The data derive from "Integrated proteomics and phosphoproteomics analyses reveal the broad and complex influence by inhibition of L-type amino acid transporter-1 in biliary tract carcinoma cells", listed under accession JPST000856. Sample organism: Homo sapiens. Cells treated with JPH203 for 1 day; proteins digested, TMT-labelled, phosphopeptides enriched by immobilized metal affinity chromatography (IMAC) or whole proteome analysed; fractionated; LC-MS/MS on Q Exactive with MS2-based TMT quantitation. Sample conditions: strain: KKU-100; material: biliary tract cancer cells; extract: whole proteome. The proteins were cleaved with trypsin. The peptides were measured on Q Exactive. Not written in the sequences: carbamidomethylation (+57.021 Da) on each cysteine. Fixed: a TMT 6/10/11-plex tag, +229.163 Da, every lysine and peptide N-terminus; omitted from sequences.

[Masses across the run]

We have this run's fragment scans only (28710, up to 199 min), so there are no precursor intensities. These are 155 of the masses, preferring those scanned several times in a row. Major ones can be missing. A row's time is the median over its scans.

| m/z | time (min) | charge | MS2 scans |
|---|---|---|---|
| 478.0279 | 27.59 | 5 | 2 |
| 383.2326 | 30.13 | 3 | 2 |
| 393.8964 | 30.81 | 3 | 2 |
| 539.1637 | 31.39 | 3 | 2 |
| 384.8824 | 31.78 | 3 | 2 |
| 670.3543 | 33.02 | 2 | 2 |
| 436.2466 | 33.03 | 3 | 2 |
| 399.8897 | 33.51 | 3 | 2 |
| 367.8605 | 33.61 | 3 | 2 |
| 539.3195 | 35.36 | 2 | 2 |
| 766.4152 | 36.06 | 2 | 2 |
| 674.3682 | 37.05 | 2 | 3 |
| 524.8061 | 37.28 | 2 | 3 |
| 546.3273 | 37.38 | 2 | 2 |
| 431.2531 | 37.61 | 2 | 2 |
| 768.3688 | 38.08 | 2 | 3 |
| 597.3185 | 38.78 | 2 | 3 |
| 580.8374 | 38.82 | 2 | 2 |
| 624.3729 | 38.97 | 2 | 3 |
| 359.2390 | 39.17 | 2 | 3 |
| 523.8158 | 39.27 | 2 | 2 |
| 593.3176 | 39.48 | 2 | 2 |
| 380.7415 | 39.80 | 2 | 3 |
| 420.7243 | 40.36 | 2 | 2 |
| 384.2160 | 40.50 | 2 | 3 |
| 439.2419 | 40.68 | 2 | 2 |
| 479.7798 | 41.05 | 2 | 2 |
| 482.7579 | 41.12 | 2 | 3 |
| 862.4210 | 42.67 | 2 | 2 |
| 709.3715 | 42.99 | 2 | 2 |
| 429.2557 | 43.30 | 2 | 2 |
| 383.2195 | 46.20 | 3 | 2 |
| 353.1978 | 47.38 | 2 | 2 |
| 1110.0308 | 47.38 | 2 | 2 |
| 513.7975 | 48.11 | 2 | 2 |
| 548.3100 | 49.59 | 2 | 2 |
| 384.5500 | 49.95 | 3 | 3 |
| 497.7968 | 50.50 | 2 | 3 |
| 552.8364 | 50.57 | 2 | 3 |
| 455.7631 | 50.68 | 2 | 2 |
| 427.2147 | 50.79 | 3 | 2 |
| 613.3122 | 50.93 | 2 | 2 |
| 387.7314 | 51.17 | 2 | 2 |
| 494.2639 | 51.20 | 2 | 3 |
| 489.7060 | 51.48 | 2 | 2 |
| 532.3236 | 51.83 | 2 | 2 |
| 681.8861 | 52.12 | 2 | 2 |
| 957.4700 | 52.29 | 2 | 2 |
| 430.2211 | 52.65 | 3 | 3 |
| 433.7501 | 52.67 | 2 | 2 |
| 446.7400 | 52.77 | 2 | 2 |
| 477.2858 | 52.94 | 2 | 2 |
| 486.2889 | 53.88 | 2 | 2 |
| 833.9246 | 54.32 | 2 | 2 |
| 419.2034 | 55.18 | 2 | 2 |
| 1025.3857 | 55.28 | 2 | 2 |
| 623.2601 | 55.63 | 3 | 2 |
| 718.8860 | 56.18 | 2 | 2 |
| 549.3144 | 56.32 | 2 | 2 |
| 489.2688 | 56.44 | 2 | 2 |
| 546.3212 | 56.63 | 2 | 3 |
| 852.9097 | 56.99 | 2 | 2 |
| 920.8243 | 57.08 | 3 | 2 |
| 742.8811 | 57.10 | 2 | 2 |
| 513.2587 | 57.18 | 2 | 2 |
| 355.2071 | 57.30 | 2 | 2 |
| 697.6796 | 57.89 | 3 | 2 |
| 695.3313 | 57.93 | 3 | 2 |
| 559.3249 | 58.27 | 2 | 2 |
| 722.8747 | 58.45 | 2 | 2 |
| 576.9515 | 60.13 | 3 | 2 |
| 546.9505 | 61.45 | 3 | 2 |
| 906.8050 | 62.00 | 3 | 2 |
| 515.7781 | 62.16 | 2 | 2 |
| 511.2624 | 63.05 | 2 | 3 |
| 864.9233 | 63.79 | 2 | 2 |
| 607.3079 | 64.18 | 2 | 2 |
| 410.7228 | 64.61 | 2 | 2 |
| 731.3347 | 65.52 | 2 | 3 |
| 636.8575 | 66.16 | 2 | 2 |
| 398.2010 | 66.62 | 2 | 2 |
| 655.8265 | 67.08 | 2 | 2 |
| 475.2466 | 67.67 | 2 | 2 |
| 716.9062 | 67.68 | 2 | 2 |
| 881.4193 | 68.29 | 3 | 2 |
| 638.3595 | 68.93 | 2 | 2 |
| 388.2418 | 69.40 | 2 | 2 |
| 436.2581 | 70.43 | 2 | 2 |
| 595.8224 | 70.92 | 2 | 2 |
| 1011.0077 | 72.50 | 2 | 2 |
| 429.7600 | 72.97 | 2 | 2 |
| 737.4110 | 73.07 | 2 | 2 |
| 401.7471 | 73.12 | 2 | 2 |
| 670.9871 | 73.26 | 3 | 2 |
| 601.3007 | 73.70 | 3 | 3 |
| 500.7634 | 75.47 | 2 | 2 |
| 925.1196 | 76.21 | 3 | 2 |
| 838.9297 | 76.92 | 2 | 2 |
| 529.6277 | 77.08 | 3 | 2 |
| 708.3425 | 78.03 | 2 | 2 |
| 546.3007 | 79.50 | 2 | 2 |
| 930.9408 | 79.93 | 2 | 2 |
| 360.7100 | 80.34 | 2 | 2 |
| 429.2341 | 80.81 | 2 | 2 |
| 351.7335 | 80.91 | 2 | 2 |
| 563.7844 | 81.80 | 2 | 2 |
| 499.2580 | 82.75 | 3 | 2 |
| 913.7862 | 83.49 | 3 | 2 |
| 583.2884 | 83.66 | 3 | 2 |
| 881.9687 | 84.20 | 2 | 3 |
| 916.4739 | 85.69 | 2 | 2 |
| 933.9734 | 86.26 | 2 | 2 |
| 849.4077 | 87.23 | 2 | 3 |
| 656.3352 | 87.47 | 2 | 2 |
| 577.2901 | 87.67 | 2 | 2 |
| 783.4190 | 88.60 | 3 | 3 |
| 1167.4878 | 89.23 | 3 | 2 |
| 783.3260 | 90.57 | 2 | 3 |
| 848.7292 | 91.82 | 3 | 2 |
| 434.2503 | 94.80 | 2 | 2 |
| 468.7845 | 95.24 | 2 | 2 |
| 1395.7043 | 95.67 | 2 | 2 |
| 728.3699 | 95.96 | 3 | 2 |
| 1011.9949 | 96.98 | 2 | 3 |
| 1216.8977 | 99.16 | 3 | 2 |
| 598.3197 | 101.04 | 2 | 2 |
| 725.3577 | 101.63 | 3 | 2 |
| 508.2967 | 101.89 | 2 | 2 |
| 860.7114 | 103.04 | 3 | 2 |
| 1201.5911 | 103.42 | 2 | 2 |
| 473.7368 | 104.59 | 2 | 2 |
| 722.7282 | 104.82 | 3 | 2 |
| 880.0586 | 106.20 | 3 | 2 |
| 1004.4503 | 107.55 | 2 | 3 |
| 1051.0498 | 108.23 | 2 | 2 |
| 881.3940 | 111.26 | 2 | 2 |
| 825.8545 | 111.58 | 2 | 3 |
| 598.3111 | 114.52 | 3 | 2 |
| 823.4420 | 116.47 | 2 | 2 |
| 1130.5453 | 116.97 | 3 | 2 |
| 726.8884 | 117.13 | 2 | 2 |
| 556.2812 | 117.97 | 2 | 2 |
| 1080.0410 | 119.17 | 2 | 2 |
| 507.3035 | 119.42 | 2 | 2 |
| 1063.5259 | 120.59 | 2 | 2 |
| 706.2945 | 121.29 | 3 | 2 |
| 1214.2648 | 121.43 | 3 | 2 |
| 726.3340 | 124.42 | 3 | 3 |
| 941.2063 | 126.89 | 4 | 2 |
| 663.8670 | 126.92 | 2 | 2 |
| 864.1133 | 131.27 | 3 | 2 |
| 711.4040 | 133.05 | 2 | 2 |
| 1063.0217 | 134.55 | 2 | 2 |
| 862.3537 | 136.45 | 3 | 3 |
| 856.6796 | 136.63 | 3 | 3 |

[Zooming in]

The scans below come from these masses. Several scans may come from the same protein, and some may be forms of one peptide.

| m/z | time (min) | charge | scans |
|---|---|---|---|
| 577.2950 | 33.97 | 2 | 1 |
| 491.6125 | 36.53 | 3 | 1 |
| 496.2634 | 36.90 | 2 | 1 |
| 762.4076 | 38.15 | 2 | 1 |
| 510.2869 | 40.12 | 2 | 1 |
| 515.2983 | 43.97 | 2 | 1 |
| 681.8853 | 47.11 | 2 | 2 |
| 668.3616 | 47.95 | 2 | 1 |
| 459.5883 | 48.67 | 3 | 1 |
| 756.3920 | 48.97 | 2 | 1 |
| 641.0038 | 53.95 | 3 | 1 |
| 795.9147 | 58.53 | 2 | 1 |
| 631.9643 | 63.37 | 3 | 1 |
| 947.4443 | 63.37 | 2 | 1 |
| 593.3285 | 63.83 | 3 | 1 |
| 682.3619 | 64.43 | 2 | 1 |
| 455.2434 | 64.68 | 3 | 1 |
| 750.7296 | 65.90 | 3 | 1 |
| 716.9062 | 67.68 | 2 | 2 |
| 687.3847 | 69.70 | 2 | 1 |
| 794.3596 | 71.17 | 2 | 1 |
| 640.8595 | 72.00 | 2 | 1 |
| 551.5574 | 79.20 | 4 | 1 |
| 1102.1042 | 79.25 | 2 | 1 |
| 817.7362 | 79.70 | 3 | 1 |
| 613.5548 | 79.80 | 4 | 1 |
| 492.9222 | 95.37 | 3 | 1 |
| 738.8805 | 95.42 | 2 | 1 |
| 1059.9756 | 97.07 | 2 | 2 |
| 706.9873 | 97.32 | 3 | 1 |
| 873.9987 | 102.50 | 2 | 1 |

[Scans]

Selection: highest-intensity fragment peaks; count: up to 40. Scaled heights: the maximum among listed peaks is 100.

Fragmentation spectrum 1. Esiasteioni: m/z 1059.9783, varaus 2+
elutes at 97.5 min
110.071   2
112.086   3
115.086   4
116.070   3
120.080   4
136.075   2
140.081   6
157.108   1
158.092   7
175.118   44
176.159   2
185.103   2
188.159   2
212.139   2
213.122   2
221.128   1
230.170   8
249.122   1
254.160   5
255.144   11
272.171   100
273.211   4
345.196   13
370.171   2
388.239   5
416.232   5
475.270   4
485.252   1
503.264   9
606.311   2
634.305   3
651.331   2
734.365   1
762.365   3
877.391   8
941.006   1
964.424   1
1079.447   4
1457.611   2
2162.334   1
Peak identities: y1+ = 175.118, y2+ = 272.171, b1+ = 345.196, b2+ = 416.232, b3+ = 503.264, b4+ = 634.305, b5+ = 762.365, b6+ = 877.391, b7+ = 964.424, b8+ = 1079.447, y1-H2O+ = 157.108, y1-NH3+ = 158.092, y2-H2O+ = 254.160, y2-NH3+ = 255.144, y3-NH3+ = 370.171, b3-H2O+ = 485.252, a2+ = 388.239, a3+ = 475.270, a4+ = 606.311, a5+ = 734.365, int TF-CO = 221.128, int TF = 249.122, imm R-NH3 = 112.086, imm F = 120.080, imm Y = 136.075, cleaved tag = 230.170
What it could be:
1) DASMQDSDTFEIYDPR (99%)

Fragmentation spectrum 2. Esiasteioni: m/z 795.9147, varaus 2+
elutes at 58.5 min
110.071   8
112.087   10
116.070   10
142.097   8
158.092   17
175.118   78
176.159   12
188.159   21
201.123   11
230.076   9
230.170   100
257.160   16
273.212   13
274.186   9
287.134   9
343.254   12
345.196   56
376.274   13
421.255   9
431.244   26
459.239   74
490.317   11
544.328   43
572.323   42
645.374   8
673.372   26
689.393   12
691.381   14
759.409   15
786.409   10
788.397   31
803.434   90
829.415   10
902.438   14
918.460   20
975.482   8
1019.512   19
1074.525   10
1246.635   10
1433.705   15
Peak identities: y1+ = 175.118, y2+ = 274.186, y7+ = 689.393, y8+ = 803.434, y9+ = 918.460, y10+ = 1019.512, y12+ = 1246.635, b1+ = 345.196, b2+ = 459.239, b3+ = 572.323, b4+ = 673.372, b5+ = 788.397, b6+ = 902.438, b8+ = 1074.525, y1-NH3+ = 158.092, y2-NH3+ = 257.160, y8-NH3+ = 786.409, a2+ = 431.244, a3+ = 544.328, a4+ = 645.374, int TV = 201.123, int N[+0.9840]N = 230.076, int NTA = 287.134, imm R-NH3 = 112.087, cleaved tag = 230.170
What it could be:
1) DNITN[+0.9840]NTAAATVR (99%)

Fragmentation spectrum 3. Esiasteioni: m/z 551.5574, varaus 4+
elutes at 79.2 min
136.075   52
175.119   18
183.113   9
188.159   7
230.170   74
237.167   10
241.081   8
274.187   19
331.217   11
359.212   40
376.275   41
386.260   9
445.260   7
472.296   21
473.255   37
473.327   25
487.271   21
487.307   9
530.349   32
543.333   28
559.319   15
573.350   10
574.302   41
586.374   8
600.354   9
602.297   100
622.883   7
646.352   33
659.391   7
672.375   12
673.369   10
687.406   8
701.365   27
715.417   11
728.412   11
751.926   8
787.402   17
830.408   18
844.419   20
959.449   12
Peak identities: y1+ = 376.275, y2+ = 473.327, y2++ = 237.167, y3+ = 530.349, y4+ = 659.391, y6++ = 573.350, y7++ = 622.883, y8++ = 687.406, y9++ = 751.926, b1+ = 359.212, b2+ = 473.255, b3+ = 602.297, b4+ = 701.365, b5+ = 830.408, b6+ = 959.449, a1+ = 331.217, a2+ = 445.260, a3+ = 574.302, a4+ = 673.369, int KE = 487.307, int EVK = 586.374, int EEVK = 715.417, cleaved tag = 230.170
What it could be:
1) ENEVEEVKEEGPK (99%)

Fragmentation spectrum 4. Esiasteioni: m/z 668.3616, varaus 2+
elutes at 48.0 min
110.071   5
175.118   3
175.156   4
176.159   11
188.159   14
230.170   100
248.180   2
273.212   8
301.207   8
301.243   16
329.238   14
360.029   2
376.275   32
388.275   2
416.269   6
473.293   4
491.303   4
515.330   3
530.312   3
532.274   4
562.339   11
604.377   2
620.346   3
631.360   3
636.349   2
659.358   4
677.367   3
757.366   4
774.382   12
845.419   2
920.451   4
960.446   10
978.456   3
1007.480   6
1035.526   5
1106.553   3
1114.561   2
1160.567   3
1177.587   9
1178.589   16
Peak identities: y1+ = 376.275, y2+ = 491.303, y3+ = 562.339, y4+ = 677.367, y7+ = 920.451, y8+ = 1007.480, b1+ = 329.238, b2+ = 416.269, b3+ = 473.293, b4+ = 530.312, b5+ = 659.358, b6+ = 774.382, b7+ = 845.419, b8+ = 960.446, a1+ = 301.243, a2+ = 388.275, a5+ = 631.360, cleaved tag = 230.170
What it could be:
1) VSGGEDADK (99%)

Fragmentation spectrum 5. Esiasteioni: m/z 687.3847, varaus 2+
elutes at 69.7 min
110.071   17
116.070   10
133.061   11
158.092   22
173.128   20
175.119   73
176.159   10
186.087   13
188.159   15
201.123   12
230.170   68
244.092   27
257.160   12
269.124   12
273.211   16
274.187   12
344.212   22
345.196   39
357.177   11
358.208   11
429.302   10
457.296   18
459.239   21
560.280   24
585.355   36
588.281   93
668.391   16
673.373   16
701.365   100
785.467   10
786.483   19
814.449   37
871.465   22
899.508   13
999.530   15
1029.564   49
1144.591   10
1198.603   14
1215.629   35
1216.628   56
Peak identities: y1+ = 175.119, y2+ = 274.187, y7+ = 786.483, y9+ = 1029.564, b1+ = 345.196, b2+ = 459.239, b3+ = 588.281, b4+ = 701.365, b5+ = 814.449, b6+ = 871.465, b7+ = 999.530, y1-NH3+ = 158.092, y2-NH3+ = 257.160, y3-NH3+ = 358.208, a4+ = 673.373, int TV-CO = 173.128, int GQ = 186.087, int TV = 201.123, int NE = 244.092, int NEL = 357.177, cleaved tag = 230.170
What it could be:
1) DNELIGQTVR (99%)

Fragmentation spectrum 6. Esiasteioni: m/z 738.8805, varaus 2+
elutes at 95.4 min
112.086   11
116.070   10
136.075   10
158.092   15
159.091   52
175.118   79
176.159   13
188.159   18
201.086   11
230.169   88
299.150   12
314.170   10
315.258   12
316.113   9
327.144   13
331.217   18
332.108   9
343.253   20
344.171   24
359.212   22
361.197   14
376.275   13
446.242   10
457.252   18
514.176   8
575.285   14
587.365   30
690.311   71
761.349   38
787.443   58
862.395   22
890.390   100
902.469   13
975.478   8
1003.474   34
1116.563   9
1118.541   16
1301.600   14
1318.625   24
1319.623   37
Peak identities: y1+ = 175.118, y2+ = 361.197, y4+ = 587.365, y6+ = 787.443, y7+ = 902.469, y9+ = 1118.541, b1+ = 359.212, b2+ = 446.242, b3+ = 575.285, b4+ = 690.311, b5+ = 761.349, b6+ = 890.390, b7+ = 1003.474, b8+ = 1116.563, y1-NH3+ = 158.092, y2-NH3+ = 344.171, y3-NH3+ = 457.252, a1+ = 331.217, a6+ = 862.395, a7+ = 975.478, int AE = 201.086, int AEL = 314.170, int EDA = 316.113, int SED = 332.108, imm R-NH3 = 112.086, imm W = 159.091, cleaved tag = 230.169
What it could be:
1) ESEDAELLWR (99%)

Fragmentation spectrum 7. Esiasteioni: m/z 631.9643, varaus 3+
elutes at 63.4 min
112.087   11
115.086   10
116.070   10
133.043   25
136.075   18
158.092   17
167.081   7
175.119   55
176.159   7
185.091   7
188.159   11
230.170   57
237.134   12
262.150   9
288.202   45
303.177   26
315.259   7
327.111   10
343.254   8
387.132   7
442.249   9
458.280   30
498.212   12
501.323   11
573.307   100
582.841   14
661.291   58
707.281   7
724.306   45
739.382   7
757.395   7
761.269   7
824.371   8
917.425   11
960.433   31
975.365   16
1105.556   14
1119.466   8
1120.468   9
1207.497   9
Peak identities: y1+ = 175.119, y3+ = 498.212, y5+ = 724.306, y10++ = 661.291, b1+ = 343.254, b2+ = 458.280, b3+ = 573.307, b5+ = 757.395, b6+ = 917.425, y1-NH3+ = 158.092, y5-NH3+ = 707.281, y7-NH3+ = 960.433, y8-NH3+ = 1120.468, y9-NH3+ = 1207.497, b5-H2O+ = 739.382, a1+ = 315.259, int PS-H2O = 167.081, int PS = 185.091, int PEC = 387.132, imm R-NH3 = 112.087, imm C(cam) = 133.043, imm Y = 136.075, cleaved tag = 230.170
What it could be:
1) LDDPSCPRPECYR (99%)

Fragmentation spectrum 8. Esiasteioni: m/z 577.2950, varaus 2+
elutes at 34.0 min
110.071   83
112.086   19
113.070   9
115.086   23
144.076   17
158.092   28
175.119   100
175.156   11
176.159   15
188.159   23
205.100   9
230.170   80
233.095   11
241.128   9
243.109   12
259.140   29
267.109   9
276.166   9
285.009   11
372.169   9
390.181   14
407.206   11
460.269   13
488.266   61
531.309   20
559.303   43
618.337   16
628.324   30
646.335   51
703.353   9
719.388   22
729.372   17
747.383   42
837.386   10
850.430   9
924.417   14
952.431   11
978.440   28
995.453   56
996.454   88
Peak identities: y1+ = 175.119, y2+ = 276.166, y3+ = 407.206, y8+ = 837.386, b3+ = 488.266, b4+ = 559.303, b5+ = 646.335, b6+ = 747.383, y1-NH3+ = 158.092, y2-NH3+ = 259.140, y3-NH3+ = 390.181, b5-H2O+ = 628.324, b6-H2O+ = 729.372, a3+ = 460.269, a4+ = 531.309, a5+ = 618.337, a6+ = 719.388, int TM-CO = 205.100, int TM = 233.095, int GNA = 243.109, imm R-NH3 = 112.086, cleaved tag = 230.170
What it could be:
1) SGNASTMTR (99%)

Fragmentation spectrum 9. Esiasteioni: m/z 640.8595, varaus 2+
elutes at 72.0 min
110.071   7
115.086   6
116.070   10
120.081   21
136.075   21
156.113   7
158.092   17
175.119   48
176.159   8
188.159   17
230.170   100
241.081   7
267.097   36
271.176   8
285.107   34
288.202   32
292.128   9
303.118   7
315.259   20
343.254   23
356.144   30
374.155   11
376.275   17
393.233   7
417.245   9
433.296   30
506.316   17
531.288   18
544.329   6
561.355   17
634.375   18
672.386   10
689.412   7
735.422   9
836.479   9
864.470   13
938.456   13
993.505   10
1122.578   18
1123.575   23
Peak identities: y1+ = 175.119, y2+ = 288.202, y3+ = 417.245, y7+ = 938.456, b1+ = 343.254, b2+ = 506.316, b3+ = 634.375, b4+ = 735.422, b5+ = 864.470, b6+ = 993.505, y1-NH3+ = 158.092, y2-NH3+ = 271.176, a1+ = 315.259, imm Y = 136.075, cleaved tag = 230.170
What it could be:
1) IYQTEELR (90%)

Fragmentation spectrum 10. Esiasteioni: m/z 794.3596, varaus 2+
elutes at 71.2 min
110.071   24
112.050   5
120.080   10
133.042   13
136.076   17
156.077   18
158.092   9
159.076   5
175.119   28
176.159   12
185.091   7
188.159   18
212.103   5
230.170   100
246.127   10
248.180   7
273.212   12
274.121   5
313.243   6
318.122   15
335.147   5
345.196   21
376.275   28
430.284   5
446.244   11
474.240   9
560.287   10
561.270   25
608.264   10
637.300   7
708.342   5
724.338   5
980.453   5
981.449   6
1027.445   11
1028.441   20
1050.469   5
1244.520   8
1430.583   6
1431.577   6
Peak identities: y1+ = 175.119, y2+ = 335.147, y4+ = 608.264, y8+ = 1027.445, b1+ = 345.196, b2+ = 446.244, b3+ = 561.270, b4+ = 708.342, b7+ = 980.453, y1-NH3+ = 158.092, y2-NH3+ = 318.122, imm F = 120.080, imm C(cam) = 133.042, cleaved tag = 230.170, b7+ 13C = 981.449
What it could be:
1) DTN[+0.9840]FGTNCICR (95%)

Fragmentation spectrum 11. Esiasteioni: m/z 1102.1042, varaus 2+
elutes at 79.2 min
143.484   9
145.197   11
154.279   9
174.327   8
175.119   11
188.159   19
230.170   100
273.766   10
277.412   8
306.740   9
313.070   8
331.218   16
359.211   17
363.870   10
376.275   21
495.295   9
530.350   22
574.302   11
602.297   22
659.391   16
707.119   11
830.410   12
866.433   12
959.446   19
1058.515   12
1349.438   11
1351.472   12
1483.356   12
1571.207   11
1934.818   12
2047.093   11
The same neutral mass as scan 3, at another charge and at about the same time. Recurring here: that scan's b1+, b3+, b5+, b6+, y1+, y3+ and y4+.
Peak identities: y1+ = 376.275, y3+ = 530.350, y4+ = 659.391, b1+ = 359.211, b3+ = 602.297, b5+ = 830.410, b6+ = 959.446, b7+ = 1058.515, a1+ = 331.218, a3+ = 574.302, cleaved tag = 230.170
What it could be:
1) ENEVEEVKEEGPK (99%)

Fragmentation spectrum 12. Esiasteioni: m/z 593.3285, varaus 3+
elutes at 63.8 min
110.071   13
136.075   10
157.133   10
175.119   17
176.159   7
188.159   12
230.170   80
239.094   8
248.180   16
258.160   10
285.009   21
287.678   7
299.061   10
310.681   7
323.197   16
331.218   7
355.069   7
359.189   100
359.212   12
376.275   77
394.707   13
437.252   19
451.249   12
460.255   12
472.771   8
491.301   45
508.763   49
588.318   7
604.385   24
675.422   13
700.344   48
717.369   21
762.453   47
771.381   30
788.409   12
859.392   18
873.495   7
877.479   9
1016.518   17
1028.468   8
Peak identities: y1+ = 376.275, y2+ = 491.301, y3+ = 604.385, y4+ = 675.422, y5+ = 762.453, y6+ = 877.479, b1+ = 359.212, b2++ = 258.160, b4+ = 717.369, b4++ = 359.189, b5+ = 788.409, b5++ = 394.707, b6++ = 451.249, b7+ = 1016.518, b7++ = 508.763, b4-NH3+ = 700.344, b5-NH3+ = 771.381, a1+ = 331.218, cleaved tag = 230.170
What it could be:
1) ERSDALN[+0.9840]SAIDK (99%)

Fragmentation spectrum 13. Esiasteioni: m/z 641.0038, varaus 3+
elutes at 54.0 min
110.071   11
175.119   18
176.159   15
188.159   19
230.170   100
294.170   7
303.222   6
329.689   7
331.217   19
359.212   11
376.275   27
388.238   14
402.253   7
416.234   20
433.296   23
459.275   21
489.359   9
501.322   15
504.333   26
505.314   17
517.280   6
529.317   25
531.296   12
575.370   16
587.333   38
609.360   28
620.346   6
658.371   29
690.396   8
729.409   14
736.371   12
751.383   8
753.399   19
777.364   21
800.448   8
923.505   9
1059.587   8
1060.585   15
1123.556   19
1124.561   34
Peak identities: y1+ = 376.275, y2+ = 433.296, y3+ = 504.333, y4+ = 575.370, y5+ = 690.396, b2+ = 388.238, b3+ = 459.275, b4+ = 587.333, b5+ = 658.371, b6+ = 729.409, b7+ = 800.448, cleaved tag = 230.170
What it could be:
1) SAAQAAAQTN[+0.9840]SN[+0.9840]AAGK (80%)
2) SAAQAAAQ[+0.9840]TNSN[+0.9840]AAGK (15%)
Localization is not certain.

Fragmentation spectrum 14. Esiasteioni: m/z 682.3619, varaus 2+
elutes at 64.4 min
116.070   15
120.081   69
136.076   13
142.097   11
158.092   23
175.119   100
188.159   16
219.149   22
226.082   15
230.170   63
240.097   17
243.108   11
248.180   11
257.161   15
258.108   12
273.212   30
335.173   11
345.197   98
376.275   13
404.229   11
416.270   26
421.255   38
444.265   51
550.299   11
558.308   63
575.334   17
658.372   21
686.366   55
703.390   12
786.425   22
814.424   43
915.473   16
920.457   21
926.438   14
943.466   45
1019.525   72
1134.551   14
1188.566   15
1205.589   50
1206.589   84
Peak identities: y1+ = 175.119, y3+ = 421.255, y4+ = 550.299, y7+ = 920.457, y8+ = 1019.525, b1+ = 345.197, b2+ = 444.265, b3+ = 558.308, b4+ = 686.366, b5+ = 814.424, b6+ = 943.466, y1-NH3+ = 158.092, y2-NH3+ = 257.161, y3-NH3+ = 404.229, b6-NH3+ = 926.438, a2+ = 416.270, a4+ = 658.372, a5+ = 786.425, a6+ = 915.473, int QE-H2O = 240.097, int NQ = 243.108, int QE = 258.108, imm F = 120.081, cleaved tag = 230.170
What it could be:
1) DVNQQEFVR (99%)

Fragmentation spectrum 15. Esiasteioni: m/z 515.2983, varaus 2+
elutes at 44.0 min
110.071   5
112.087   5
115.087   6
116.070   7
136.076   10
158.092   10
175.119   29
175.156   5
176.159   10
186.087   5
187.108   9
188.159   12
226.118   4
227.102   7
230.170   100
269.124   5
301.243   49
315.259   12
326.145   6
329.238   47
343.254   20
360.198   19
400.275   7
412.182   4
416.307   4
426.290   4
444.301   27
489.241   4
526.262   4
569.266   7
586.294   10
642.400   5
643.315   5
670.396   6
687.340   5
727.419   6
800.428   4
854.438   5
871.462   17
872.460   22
Peak identities: y1+ = 175.119, y3+ = 360.198, y4+ = 489.241, y5+ = 586.294, y6+ = 687.340, b1+ = 343.254, b2+ = 444.301, b4+ = 670.396, b5+ = 727.419, y1-NH3+ = 158.092, y5-NH3+ = 569.266, b2-H2O+ = 426.290, a1+ = 315.259, a2+ = 416.307, a4+ = 642.400, int PQ[+0.9840]GQ = 412.182, imm R-NH3 = 112.087, cleaved tag = 230.170
What it could be:
1) LTPQ[+0.9840]GQR (99%)

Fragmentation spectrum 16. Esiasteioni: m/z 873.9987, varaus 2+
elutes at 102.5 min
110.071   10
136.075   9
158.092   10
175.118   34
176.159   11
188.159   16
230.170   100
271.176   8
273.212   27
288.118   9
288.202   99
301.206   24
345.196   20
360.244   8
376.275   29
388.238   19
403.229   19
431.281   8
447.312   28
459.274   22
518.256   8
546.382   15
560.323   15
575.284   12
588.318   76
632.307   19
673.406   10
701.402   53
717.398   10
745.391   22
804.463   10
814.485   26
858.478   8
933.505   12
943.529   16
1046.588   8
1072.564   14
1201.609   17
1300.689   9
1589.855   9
Peak identities: y1+ = 376.275, y2+ = 447.312, y3+ = 546.382, y5+ = 804.463, y6+ = 933.505, y7+ = 1046.588, b1+ = 301.206, b2+ = 388.238, b3+ = 459.274, b4+ = 588.318, b5+ = 701.402, b6+ = 814.485, b7+ = 943.529, b8+ = 1072.564, b9+ = 1201.609, b10+ = 1300.689, a1+ = 273.212, a2+ = 360.244, a3+ = 431.281, a4+ = 560.323, a5+ = 673.406, int SAE = 288.118, cleaved tag = 230.170
What it could be:
1) ASAELIEEEVAK (99%)

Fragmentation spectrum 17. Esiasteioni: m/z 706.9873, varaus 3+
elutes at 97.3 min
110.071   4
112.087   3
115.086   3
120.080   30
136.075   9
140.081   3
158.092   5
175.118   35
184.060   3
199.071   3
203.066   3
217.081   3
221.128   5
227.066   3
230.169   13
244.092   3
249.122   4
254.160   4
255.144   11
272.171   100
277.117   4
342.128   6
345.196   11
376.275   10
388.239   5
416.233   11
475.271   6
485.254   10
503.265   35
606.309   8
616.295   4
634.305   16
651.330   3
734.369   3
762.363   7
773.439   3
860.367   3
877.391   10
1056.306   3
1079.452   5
Same neutral mass as scan 1, in a different charge state and at about the same time. Recurring here: scan 1's b2+, b3+, b4+, b5+, b6+, b8+, y1+ and y2+.
Peak identities: y1+ = 175.118, y2+ = 272.171, b1+ = 345.196, b2+ = 416.233, b3+ = 503.265, b4+ = 634.305, b5+ = 762.363, b6+ = 877.391, b8+ = 1079.452, y1-NH3+ = 158.092, y2-H2O+ = 254.160, y2-NH3+ = 255.144, b3-H2O+ = 485.254, b4-H2O+ = 616.295, b6-NH3+ = 860.367, a2+ = 388.239, a3+ = 475.271, a4+ = 606.309, a5+ = 734.369, int DT-H2O = 199.071, int DS = 203.066, int DT = 217.081, int TF-CO = 221.128, int QD = 244.092, int TF = 249.122, int FE = 277.117, imm R-NH3 = 112.087, imm F = 120.080, imm Y = 136.075, cleaved tag = 230.169
What it could be:
1) DASMQDSDTFEIYDPR (99%)

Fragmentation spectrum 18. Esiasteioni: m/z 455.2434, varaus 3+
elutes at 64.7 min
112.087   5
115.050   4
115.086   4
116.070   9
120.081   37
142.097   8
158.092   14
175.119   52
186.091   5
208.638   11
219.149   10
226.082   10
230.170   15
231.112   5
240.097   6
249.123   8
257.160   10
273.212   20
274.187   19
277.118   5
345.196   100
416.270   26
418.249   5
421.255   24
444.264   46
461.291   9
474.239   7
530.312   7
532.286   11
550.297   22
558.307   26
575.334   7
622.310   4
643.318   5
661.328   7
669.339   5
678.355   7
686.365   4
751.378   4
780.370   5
The same neutral mass as scan 14, in a different charge state and at about the same time. The peaks in common include scan 14's b1+, b2+, b3+, b4+, y1+, y3+ and y4+.
Peak identities: y1+ = 175.119, y2+ = 274.187, y3+ = 421.255, y4+ = 550.297, y5+ = 678.355, b1+ = 345.196, b2+ = 444.264, b3+ = 558.307, b4+ = 686.365, y1-NH3+ = 158.092, y2-NH3+ = 257.160, y4-H2O+ = 532.286, y5-NH3+ = 661.328, b4-NH3+ = 669.339, a2+ = 416.270, a3+ = 530.312, int EF-CO = 249.123, int EF = 277.118, imm R-NH3 = 112.087, imm F = 120.081, cleaved tag = 230.170
What it could be:
1) DVNQQEFVR (99%)

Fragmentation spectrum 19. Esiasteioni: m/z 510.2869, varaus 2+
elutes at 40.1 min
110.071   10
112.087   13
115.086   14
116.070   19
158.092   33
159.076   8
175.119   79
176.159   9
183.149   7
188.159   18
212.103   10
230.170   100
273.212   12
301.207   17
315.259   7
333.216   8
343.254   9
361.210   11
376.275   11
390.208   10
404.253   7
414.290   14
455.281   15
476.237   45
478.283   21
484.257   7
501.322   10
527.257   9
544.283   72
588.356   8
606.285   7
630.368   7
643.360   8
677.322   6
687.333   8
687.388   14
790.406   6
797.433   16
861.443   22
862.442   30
Peak identities: y1+ = 175.119, y4+ = 390.208, y6+ = 606.285, y7+ = 677.322, b1+ = 343.254, b2+ = 414.290, b3+ = 501.322, b4+ = 630.368, b5+ = 687.388, y1-NH3+ = 158.092, a1+ = 315.259, imm R-NH3 = 112.087, cleaved tag = 230.170
What it could be:
1) LASEGSAR (90%)

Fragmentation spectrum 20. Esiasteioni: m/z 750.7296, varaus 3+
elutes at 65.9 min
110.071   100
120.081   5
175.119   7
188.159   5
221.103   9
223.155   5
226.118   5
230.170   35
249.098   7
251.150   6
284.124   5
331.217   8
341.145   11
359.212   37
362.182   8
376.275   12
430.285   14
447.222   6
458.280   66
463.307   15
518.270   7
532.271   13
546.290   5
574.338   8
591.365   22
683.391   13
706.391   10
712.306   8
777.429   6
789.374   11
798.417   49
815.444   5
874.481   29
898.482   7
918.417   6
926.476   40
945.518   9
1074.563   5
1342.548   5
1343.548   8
Peak identities: y1+ = 376.275, y2+ = 463.307, y3+ = 591.365, y4+ = 706.391, y5+ = 777.429, y6+ = 874.481, y7+ = 945.518, y8+ = 1074.563, b1+ = 359.212, b2+ = 458.280, b4+ = 683.391, b5+ = 798.417, b6+ = 926.476, b7++ = 532.271, y2-H2O++ = 223.155, y3-NH3+ = 574.338, a1+ = 331.217, a2+ = 430.285, a6+ = 898.482, int PQ = 226.118, int HL = 251.150, int PAD = 284.124, int PQD = 341.145, imm H = 110.071, cleaved tag = 230.170
What it could be:
1) EVPQDQHLEAPADQSK (99%)
Likely interfering peptide: GCVQDEFCTR (2+), giving y1+ = 175.119, b2+ = 447.222, b3+ = 546.290, y5+ = 712.306, b5+ = 789.374, b6+ = 918.417

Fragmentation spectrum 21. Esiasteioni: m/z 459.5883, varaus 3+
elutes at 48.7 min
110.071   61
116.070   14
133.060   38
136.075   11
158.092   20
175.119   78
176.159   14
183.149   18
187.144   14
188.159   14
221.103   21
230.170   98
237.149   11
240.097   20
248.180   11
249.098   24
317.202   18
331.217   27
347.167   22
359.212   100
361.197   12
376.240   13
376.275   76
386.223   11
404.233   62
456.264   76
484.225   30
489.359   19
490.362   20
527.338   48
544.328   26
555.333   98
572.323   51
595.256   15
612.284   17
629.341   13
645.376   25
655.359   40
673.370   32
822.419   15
Peak identities: y1+ = 175.119, y3+ = 347.167, y4+ = 484.225, y5+ = 612.284, y7+ = 822.419, b1+ = 359.212, b2+ = 456.264, b3+ = 555.333, y1-NH3+ = 158.092, y5-NH3+ = 595.256, a1+ = 331.217, a3+ = 527.338, imm H = 110.071, cleaved tag = 230.170
What it could be:
1) EPVPLQHGDR (99%)

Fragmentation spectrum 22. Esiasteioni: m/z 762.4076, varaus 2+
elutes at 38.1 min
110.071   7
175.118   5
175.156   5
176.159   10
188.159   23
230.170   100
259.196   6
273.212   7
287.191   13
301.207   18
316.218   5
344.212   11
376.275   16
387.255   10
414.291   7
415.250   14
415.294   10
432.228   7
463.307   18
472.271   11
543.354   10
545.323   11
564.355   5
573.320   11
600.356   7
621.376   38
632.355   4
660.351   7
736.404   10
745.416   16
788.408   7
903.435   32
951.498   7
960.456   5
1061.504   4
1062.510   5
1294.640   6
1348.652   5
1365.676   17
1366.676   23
Peak identities: y1+ = 376.275, y2+ = 463.307, y3+ = 564.355, y4+ = 621.376, y5+ = 736.404, y7+ = 951.498, b1+ = 287.191, b2+ = 344.212, b3+ = 415.250, b4+ = 472.271, b5+ = 573.320, b6+ = 660.351, b7+ = 788.408, b8+ = 903.435, b9+ = 960.456, b10+ = 1061.504, a1+ = 259.196, a2+ = 316.218, a3+ = 387.255, a5+ = 545.323, a6+ = 632.355, cleaved tag = 230.170, b10+ 13C = 1062.510
What it could be:
1) GGAGTSQDGTSK (99%)

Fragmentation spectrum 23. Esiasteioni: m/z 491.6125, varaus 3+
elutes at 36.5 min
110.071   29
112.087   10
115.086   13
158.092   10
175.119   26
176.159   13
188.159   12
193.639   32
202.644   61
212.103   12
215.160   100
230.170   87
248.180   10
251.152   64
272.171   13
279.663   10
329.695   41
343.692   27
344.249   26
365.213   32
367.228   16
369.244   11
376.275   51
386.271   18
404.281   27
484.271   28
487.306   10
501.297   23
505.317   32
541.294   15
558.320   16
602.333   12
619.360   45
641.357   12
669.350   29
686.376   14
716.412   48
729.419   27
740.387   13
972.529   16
Peak identities: y1+ = 376.275, y2+ = 505.317, y3+ = 619.360, y4+ = 716.412, y7+ = 972.529, b1+ = 386.271, b1++ = 193.639, b2+ = 501.297, b2++ = 251.152, b3+ = 558.320, b3++ = 279.663, b4+ = 686.376, b4++ = 343.692, y2-H2O+ = 487.306, y3-NH3+ = 602.333, b2-NH3+ = 484.271, b3-NH3+ = 541.294, b4-NH3+ = 669.350, b5-NH3+ = 740.387, int PN = 212.103, imm R-NH3 = 112.087, cleaved tag = 230.170
What it could be:
1) RN[+0.9840]GQAPNEK (99%)

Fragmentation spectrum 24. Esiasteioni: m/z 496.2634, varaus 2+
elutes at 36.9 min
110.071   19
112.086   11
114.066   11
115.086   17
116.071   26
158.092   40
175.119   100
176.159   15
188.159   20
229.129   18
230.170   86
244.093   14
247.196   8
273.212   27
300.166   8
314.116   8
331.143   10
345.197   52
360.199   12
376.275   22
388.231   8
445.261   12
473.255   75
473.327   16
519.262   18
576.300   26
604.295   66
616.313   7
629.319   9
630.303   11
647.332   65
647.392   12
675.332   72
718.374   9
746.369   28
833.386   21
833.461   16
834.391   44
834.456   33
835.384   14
Peak identities: y1+ = 175.119, y4+ = 388.231, y6+ = 647.332, b1+ = 345.197, b2+ = 473.255, b3+ = 604.295, b4+ = 675.332, b5+ = 746.369, y1-NH3+ = 158.092, y2-NH3+ = 229.129, y3-NH3+ = 300.166, y6-NH3+ = 630.303, a2+ = 445.261, a3+ = 576.300, a5+ = 718.374, int QMA = 331.143, imm R-NH3 = 112.086, cleaved tag = 230.170
What it could be:
1) DQMAAAR (99%)

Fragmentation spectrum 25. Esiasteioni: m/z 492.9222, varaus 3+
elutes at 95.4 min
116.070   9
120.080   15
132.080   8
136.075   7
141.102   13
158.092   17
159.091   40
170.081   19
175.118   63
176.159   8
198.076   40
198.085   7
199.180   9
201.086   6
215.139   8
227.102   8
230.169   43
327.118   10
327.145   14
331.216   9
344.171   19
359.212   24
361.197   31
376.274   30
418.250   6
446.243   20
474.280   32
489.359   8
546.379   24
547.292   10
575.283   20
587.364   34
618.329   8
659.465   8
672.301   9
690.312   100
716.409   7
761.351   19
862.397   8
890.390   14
Same neutral mass as scan 6, at another charge and at about the same time. Recurring here: that scan's b2+, b3+, b4+, b5+, b6+, y1+, y2+ and y4+.
Peak identities: y1+ = 175.118, y2+ = 361.197, y3+ = 474.280, y4+ = 587.364, y5+ = 716.409, b1+ = 359.212, b2+ = 446.243, b3+ = 575.283, b4+ = 690.312, b5+ = 761.351, b6+ = 890.390, y1-NH3+ = 158.092, y2-NH3+ = 344.171, b4-H2O+ = 672.301, a1+ = 331.216, a2+ = 418.250, a3+ = 547.292, a6+ = 862.397, int AE = 201.086, imm W = 159.091, cleaved tag = 230.169
What it could be:
1) ESEDAELLWR (99%)

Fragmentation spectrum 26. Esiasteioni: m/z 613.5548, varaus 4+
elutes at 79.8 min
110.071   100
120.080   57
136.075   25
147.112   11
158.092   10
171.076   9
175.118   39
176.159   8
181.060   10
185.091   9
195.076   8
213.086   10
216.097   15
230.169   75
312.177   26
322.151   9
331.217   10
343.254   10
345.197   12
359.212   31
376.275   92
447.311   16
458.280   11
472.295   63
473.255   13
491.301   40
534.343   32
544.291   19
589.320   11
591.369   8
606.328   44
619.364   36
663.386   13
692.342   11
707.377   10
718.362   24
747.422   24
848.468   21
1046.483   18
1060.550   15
Peak identities: y1+ = 376.275, y2+ = 491.301, y3+ = 606.328, y4+ = 707.377, b1+ = 359.212, b2+ = 472.295, b3+ = 619.364, b4+ = 747.422, b5+ = 848.468, b7+ = 1060.550, a1+ = 331.217, a3+ = 591.369, int PD-CO = 185.091, int PD = 213.086, imm H = 110.071, imm F = 120.080, cleaved tag = 230.169
What it could be:
1) ELFQTPDHTEESTTDDK (99%)

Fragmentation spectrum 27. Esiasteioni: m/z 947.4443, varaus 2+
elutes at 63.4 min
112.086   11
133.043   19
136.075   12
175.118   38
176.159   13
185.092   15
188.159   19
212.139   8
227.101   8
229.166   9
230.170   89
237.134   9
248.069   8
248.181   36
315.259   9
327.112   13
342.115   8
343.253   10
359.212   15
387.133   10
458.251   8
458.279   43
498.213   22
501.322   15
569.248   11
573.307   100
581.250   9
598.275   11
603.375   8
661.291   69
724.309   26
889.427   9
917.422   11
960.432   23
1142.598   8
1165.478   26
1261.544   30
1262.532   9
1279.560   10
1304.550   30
Same neutral mass as scan 7, in a different charge state and at about the same time. The peaks in common include scan 7's b1+, b2+, b3+, b6+, y1+, y3+, y5+ and y10++.
Peak identities: y1+ = 175.118, y3+ = 498.213, y5+ = 724.309, y8++ = 569.248, y10++ = 661.291, b1+ = 343.253, b2+ = 458.279, b3+ = 573.307, b6+ = 917.422, y7-NH3+ = 960.432, y10-NH3+ = 1304.550, a1+ = 315.259, a6+ = 889.427, int PS = 185.092, int PE = 227.101, int SC = 248.069, int PEC = 387.133, int PSCPR = 598.275, imm R-NH3 = 112.086, imm C(cam) = 133.043, imm Y = 136.075, cleaved tag = 230.170
What it could be:
1) LDDPSCPRPECYR (99%)

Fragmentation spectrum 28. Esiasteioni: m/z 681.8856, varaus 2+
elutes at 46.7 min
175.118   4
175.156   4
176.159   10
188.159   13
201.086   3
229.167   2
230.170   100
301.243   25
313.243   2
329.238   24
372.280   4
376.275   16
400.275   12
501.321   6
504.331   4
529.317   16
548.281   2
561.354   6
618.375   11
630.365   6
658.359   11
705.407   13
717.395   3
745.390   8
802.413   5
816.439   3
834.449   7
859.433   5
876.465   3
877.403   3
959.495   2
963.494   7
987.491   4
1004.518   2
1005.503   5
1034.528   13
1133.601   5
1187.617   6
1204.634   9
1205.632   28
Peak identities: y1+ = 376.275, y2+ = 504.331, y3+ = 561.354, y4+ = 618.375, y5+ = 705.407, y6+ = 834.449, y7+ = 963.494, y8+ = 1034.528, b1+ = 329.238, b2+ = 400.275, b3+ = 529.317, b4+ = 658.359, b5+ = 745.390, b6+ = 802.413, b7+ = 859.433, b8+ = 987.491, y6-H2O+ = 816.439, a1+ = 301.243, a2+ = 372.280, a3+ = 501.321, a4+ = 630.365, a5+ = 717.395, a8+ = 959.495, int AE = 201.086, cleaved tag = 230.170
What it could be:
1) VAEESGGQK (99%)

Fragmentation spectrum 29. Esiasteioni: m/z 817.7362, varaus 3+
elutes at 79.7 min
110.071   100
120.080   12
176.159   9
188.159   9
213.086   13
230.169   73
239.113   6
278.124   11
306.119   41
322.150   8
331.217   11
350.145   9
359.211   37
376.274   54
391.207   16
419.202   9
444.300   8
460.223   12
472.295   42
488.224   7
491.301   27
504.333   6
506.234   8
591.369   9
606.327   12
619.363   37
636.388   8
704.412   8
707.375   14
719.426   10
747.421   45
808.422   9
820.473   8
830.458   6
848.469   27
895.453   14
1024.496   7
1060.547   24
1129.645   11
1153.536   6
Same neutral mass as scan 26, in a different charge state and at about the same time. The peaks in common include that scan's b3+, b4+, b5+, b7+, y1+, y2+, y3+ and y4+.
Peak identities: y1+ = 376.274, y2+ = 491.301, y3+ = 606.327, y4+ = 707.375, y5+ = 808.422, y6+ = 895.453, y7+ = 1024.496, y8+ = 1153.536, b1+ = 359.211, b2+ = 472.295, b3+ = 619.363, b4+ = 747.421, b5+ = 848.469, b7+ = 1060.547, b5-H2O+ = 830.458, a1+ = 331.217, a2+ = 444.300, a3+ = 591.369, a4+ = 719.426, a5+ = 820.473, int PD = 213.086, int HT = 239.113, int PDH = 350.145, imm H = 110.071, imm F = 120.080, cleaved tag = 230.169
What it could be:
1) ELFQTPDHTEESTTDDK (99%)

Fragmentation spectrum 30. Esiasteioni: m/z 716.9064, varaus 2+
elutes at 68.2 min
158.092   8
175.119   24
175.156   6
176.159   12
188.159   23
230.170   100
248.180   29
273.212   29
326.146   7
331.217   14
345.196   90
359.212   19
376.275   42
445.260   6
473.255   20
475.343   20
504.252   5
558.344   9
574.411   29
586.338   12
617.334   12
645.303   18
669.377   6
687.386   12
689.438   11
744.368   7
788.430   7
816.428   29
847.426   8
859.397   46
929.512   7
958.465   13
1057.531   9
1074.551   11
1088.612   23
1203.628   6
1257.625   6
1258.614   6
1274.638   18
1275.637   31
Peak identities: y1+ = 376.275, y2+ = 475.343, y3+ = 574.411, y4+ = 689.438, y9+ = 1088.612, b1+ = 345.196, b5+ = 645.303, b6+ = 744.368, b7+ = 859.397, b8+ = 958.465, b9+ = 1057.531, cleaved tag = 230.170
What it could be:
1) N[+0.9840]GGGEVDVVK (99%)

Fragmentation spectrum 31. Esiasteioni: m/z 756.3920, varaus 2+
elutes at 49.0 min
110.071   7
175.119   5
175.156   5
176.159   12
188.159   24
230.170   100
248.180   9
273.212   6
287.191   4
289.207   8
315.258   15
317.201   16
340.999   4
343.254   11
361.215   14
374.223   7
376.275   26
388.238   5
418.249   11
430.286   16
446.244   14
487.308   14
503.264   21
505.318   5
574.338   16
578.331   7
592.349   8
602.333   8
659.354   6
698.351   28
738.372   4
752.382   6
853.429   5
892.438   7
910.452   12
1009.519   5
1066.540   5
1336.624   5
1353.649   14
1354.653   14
Peak identities: y1+ = 376.275, y2+ = 505.318, y3+ = 592.349, y4+ = 752.382, y5+ = 853.429, y6+ = 910.452, y7+ = 1009.519, y8+ = 1066.540, b1+ = 317.201, b2+ = 446.244, b3+ = 503.264, b4+ = 602.333, b5+ = 659.354, y2-H2O+ = 487.308, y3-H2O+ = 574.338, y6-H2O+ = 892.438, a1+ = 289.207, a2+ = 418.249, cleaved tag = 230.170
What it could be:
1) SEGVGTCSEK (99%)

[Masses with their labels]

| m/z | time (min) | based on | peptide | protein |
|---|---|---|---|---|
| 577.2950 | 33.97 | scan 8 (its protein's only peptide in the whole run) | SGNASTMTR | RALGAPA1 (rests on one peptide) |
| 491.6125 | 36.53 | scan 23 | RN[+0.9840]GQAPNEK | CFAP298 |
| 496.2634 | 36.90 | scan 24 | DQMAAAR | CTNNA1 |
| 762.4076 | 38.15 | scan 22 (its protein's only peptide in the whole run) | GGAGTSQDGTSK | NXF1 (rests on one peptide) |
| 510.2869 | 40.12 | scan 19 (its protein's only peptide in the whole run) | LASEGSAR | CYP4F11 (or a close relative) (rests on one peptide) |
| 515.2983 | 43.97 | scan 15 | LTPQ[+0.9840]GQR | RPS19 |
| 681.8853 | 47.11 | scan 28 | VAEESGGQK | MKI67 |
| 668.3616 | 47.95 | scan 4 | VSGGEDADK | ZNF609 |
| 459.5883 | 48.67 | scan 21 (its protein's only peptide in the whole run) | EPVPLQHGDR | VCPIP1 (rests on one peptide) |
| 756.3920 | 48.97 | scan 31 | SEGVGTCSEK | ZNF609 |
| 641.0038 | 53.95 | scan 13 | SAAQAAAQTN[+0.9840]SN[+0.9840]AAGK (site uncertain) | SERBP1 |
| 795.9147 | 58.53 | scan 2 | DNITN[+0.9840]NTAAATVR | MON2 |
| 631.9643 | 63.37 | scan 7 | LDDPSCPRPECYR | EIF2S3B (or a close relative) |
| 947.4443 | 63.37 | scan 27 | LDDPSCPRPECYR | EIF2S3B (or a close relative) |
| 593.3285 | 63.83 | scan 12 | ERSDALN[+0.9840]SAIDK | CTNNA1 |
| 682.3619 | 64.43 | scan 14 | DVNQQEFVR | RPS19 |
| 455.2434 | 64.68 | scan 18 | DVNQQEFVR | RPS19 |
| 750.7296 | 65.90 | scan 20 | EVPQDQHLEAPADQSK | MRPS23 |
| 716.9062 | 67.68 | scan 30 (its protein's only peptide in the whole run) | N[+0.9840]GGGEVDVVK | NMI (rests on one peptide) |
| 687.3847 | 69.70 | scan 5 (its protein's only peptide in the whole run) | DNELIGQTVR | SUPT5H (rests on one peptide) |
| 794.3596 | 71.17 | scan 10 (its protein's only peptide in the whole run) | DTN[+0.9840]FGTNCICR | BUD31 (rests on one peptide) |
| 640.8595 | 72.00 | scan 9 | IYQTEELR | TEX10 |
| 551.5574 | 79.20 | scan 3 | ENEVEEVKEEGPK | SERBP1 |
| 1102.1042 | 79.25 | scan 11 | ENEVEEVKEEGPK | SERBP1 |
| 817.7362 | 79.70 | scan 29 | ELFQTPDHTEESTTDDK | MKI67 |
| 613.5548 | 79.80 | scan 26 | ELFQTPDHTEESTTDDK | MKI67 |
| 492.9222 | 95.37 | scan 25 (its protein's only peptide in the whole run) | ESEDAELLWR | RMDN1 (rests on one peptide) |
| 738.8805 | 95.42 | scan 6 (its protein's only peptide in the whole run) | ESEDAELLWR | RMDN1 (rests on one peptide) |
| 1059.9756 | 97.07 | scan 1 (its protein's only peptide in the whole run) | DASMQDSDTFEIYDPR | CWC27 (rests on one peptide) |
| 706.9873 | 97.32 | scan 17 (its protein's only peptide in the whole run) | DASMQDSDTFEIYDPR | CWC27 (rests on one peptide) |
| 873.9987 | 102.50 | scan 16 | ASAELIEEEVAK | HARS1 |

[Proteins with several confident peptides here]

- Scans 3, 11 and 13: 2 peptides of SERPINE1 mRNA-binding protein 1 (SERBP1, Q8NC51). These scans cover residues 53-68 and 274-286 of its 408 residues.
- Scans 4 and 31: 2 peptides of Zinc finger protein 609 (ZNF609, O15014). These scans cover residues 172-181 and 1273-1281 of its 1411 residues.
- Scans 12 and 24: 2 peptides of Catenin alpha-1 (CTNNA1, P35221). These scans cover residues 205-211 and 359-370 of its 906 residues.
- Scans 14, 15 and 18: 2 peptides of Small ribosomal subunit protein eS19 (RPS19, P39019). These scans cover residues 8-16 and 123-129 of its 145 residues.
- Scans 26, 28 and 29: 2 peptides of Proliferation marker protein Ki-67 (MKI67, P46013). These scans cover residues 2081-2097 and 3169-3177 of its 3256 residues.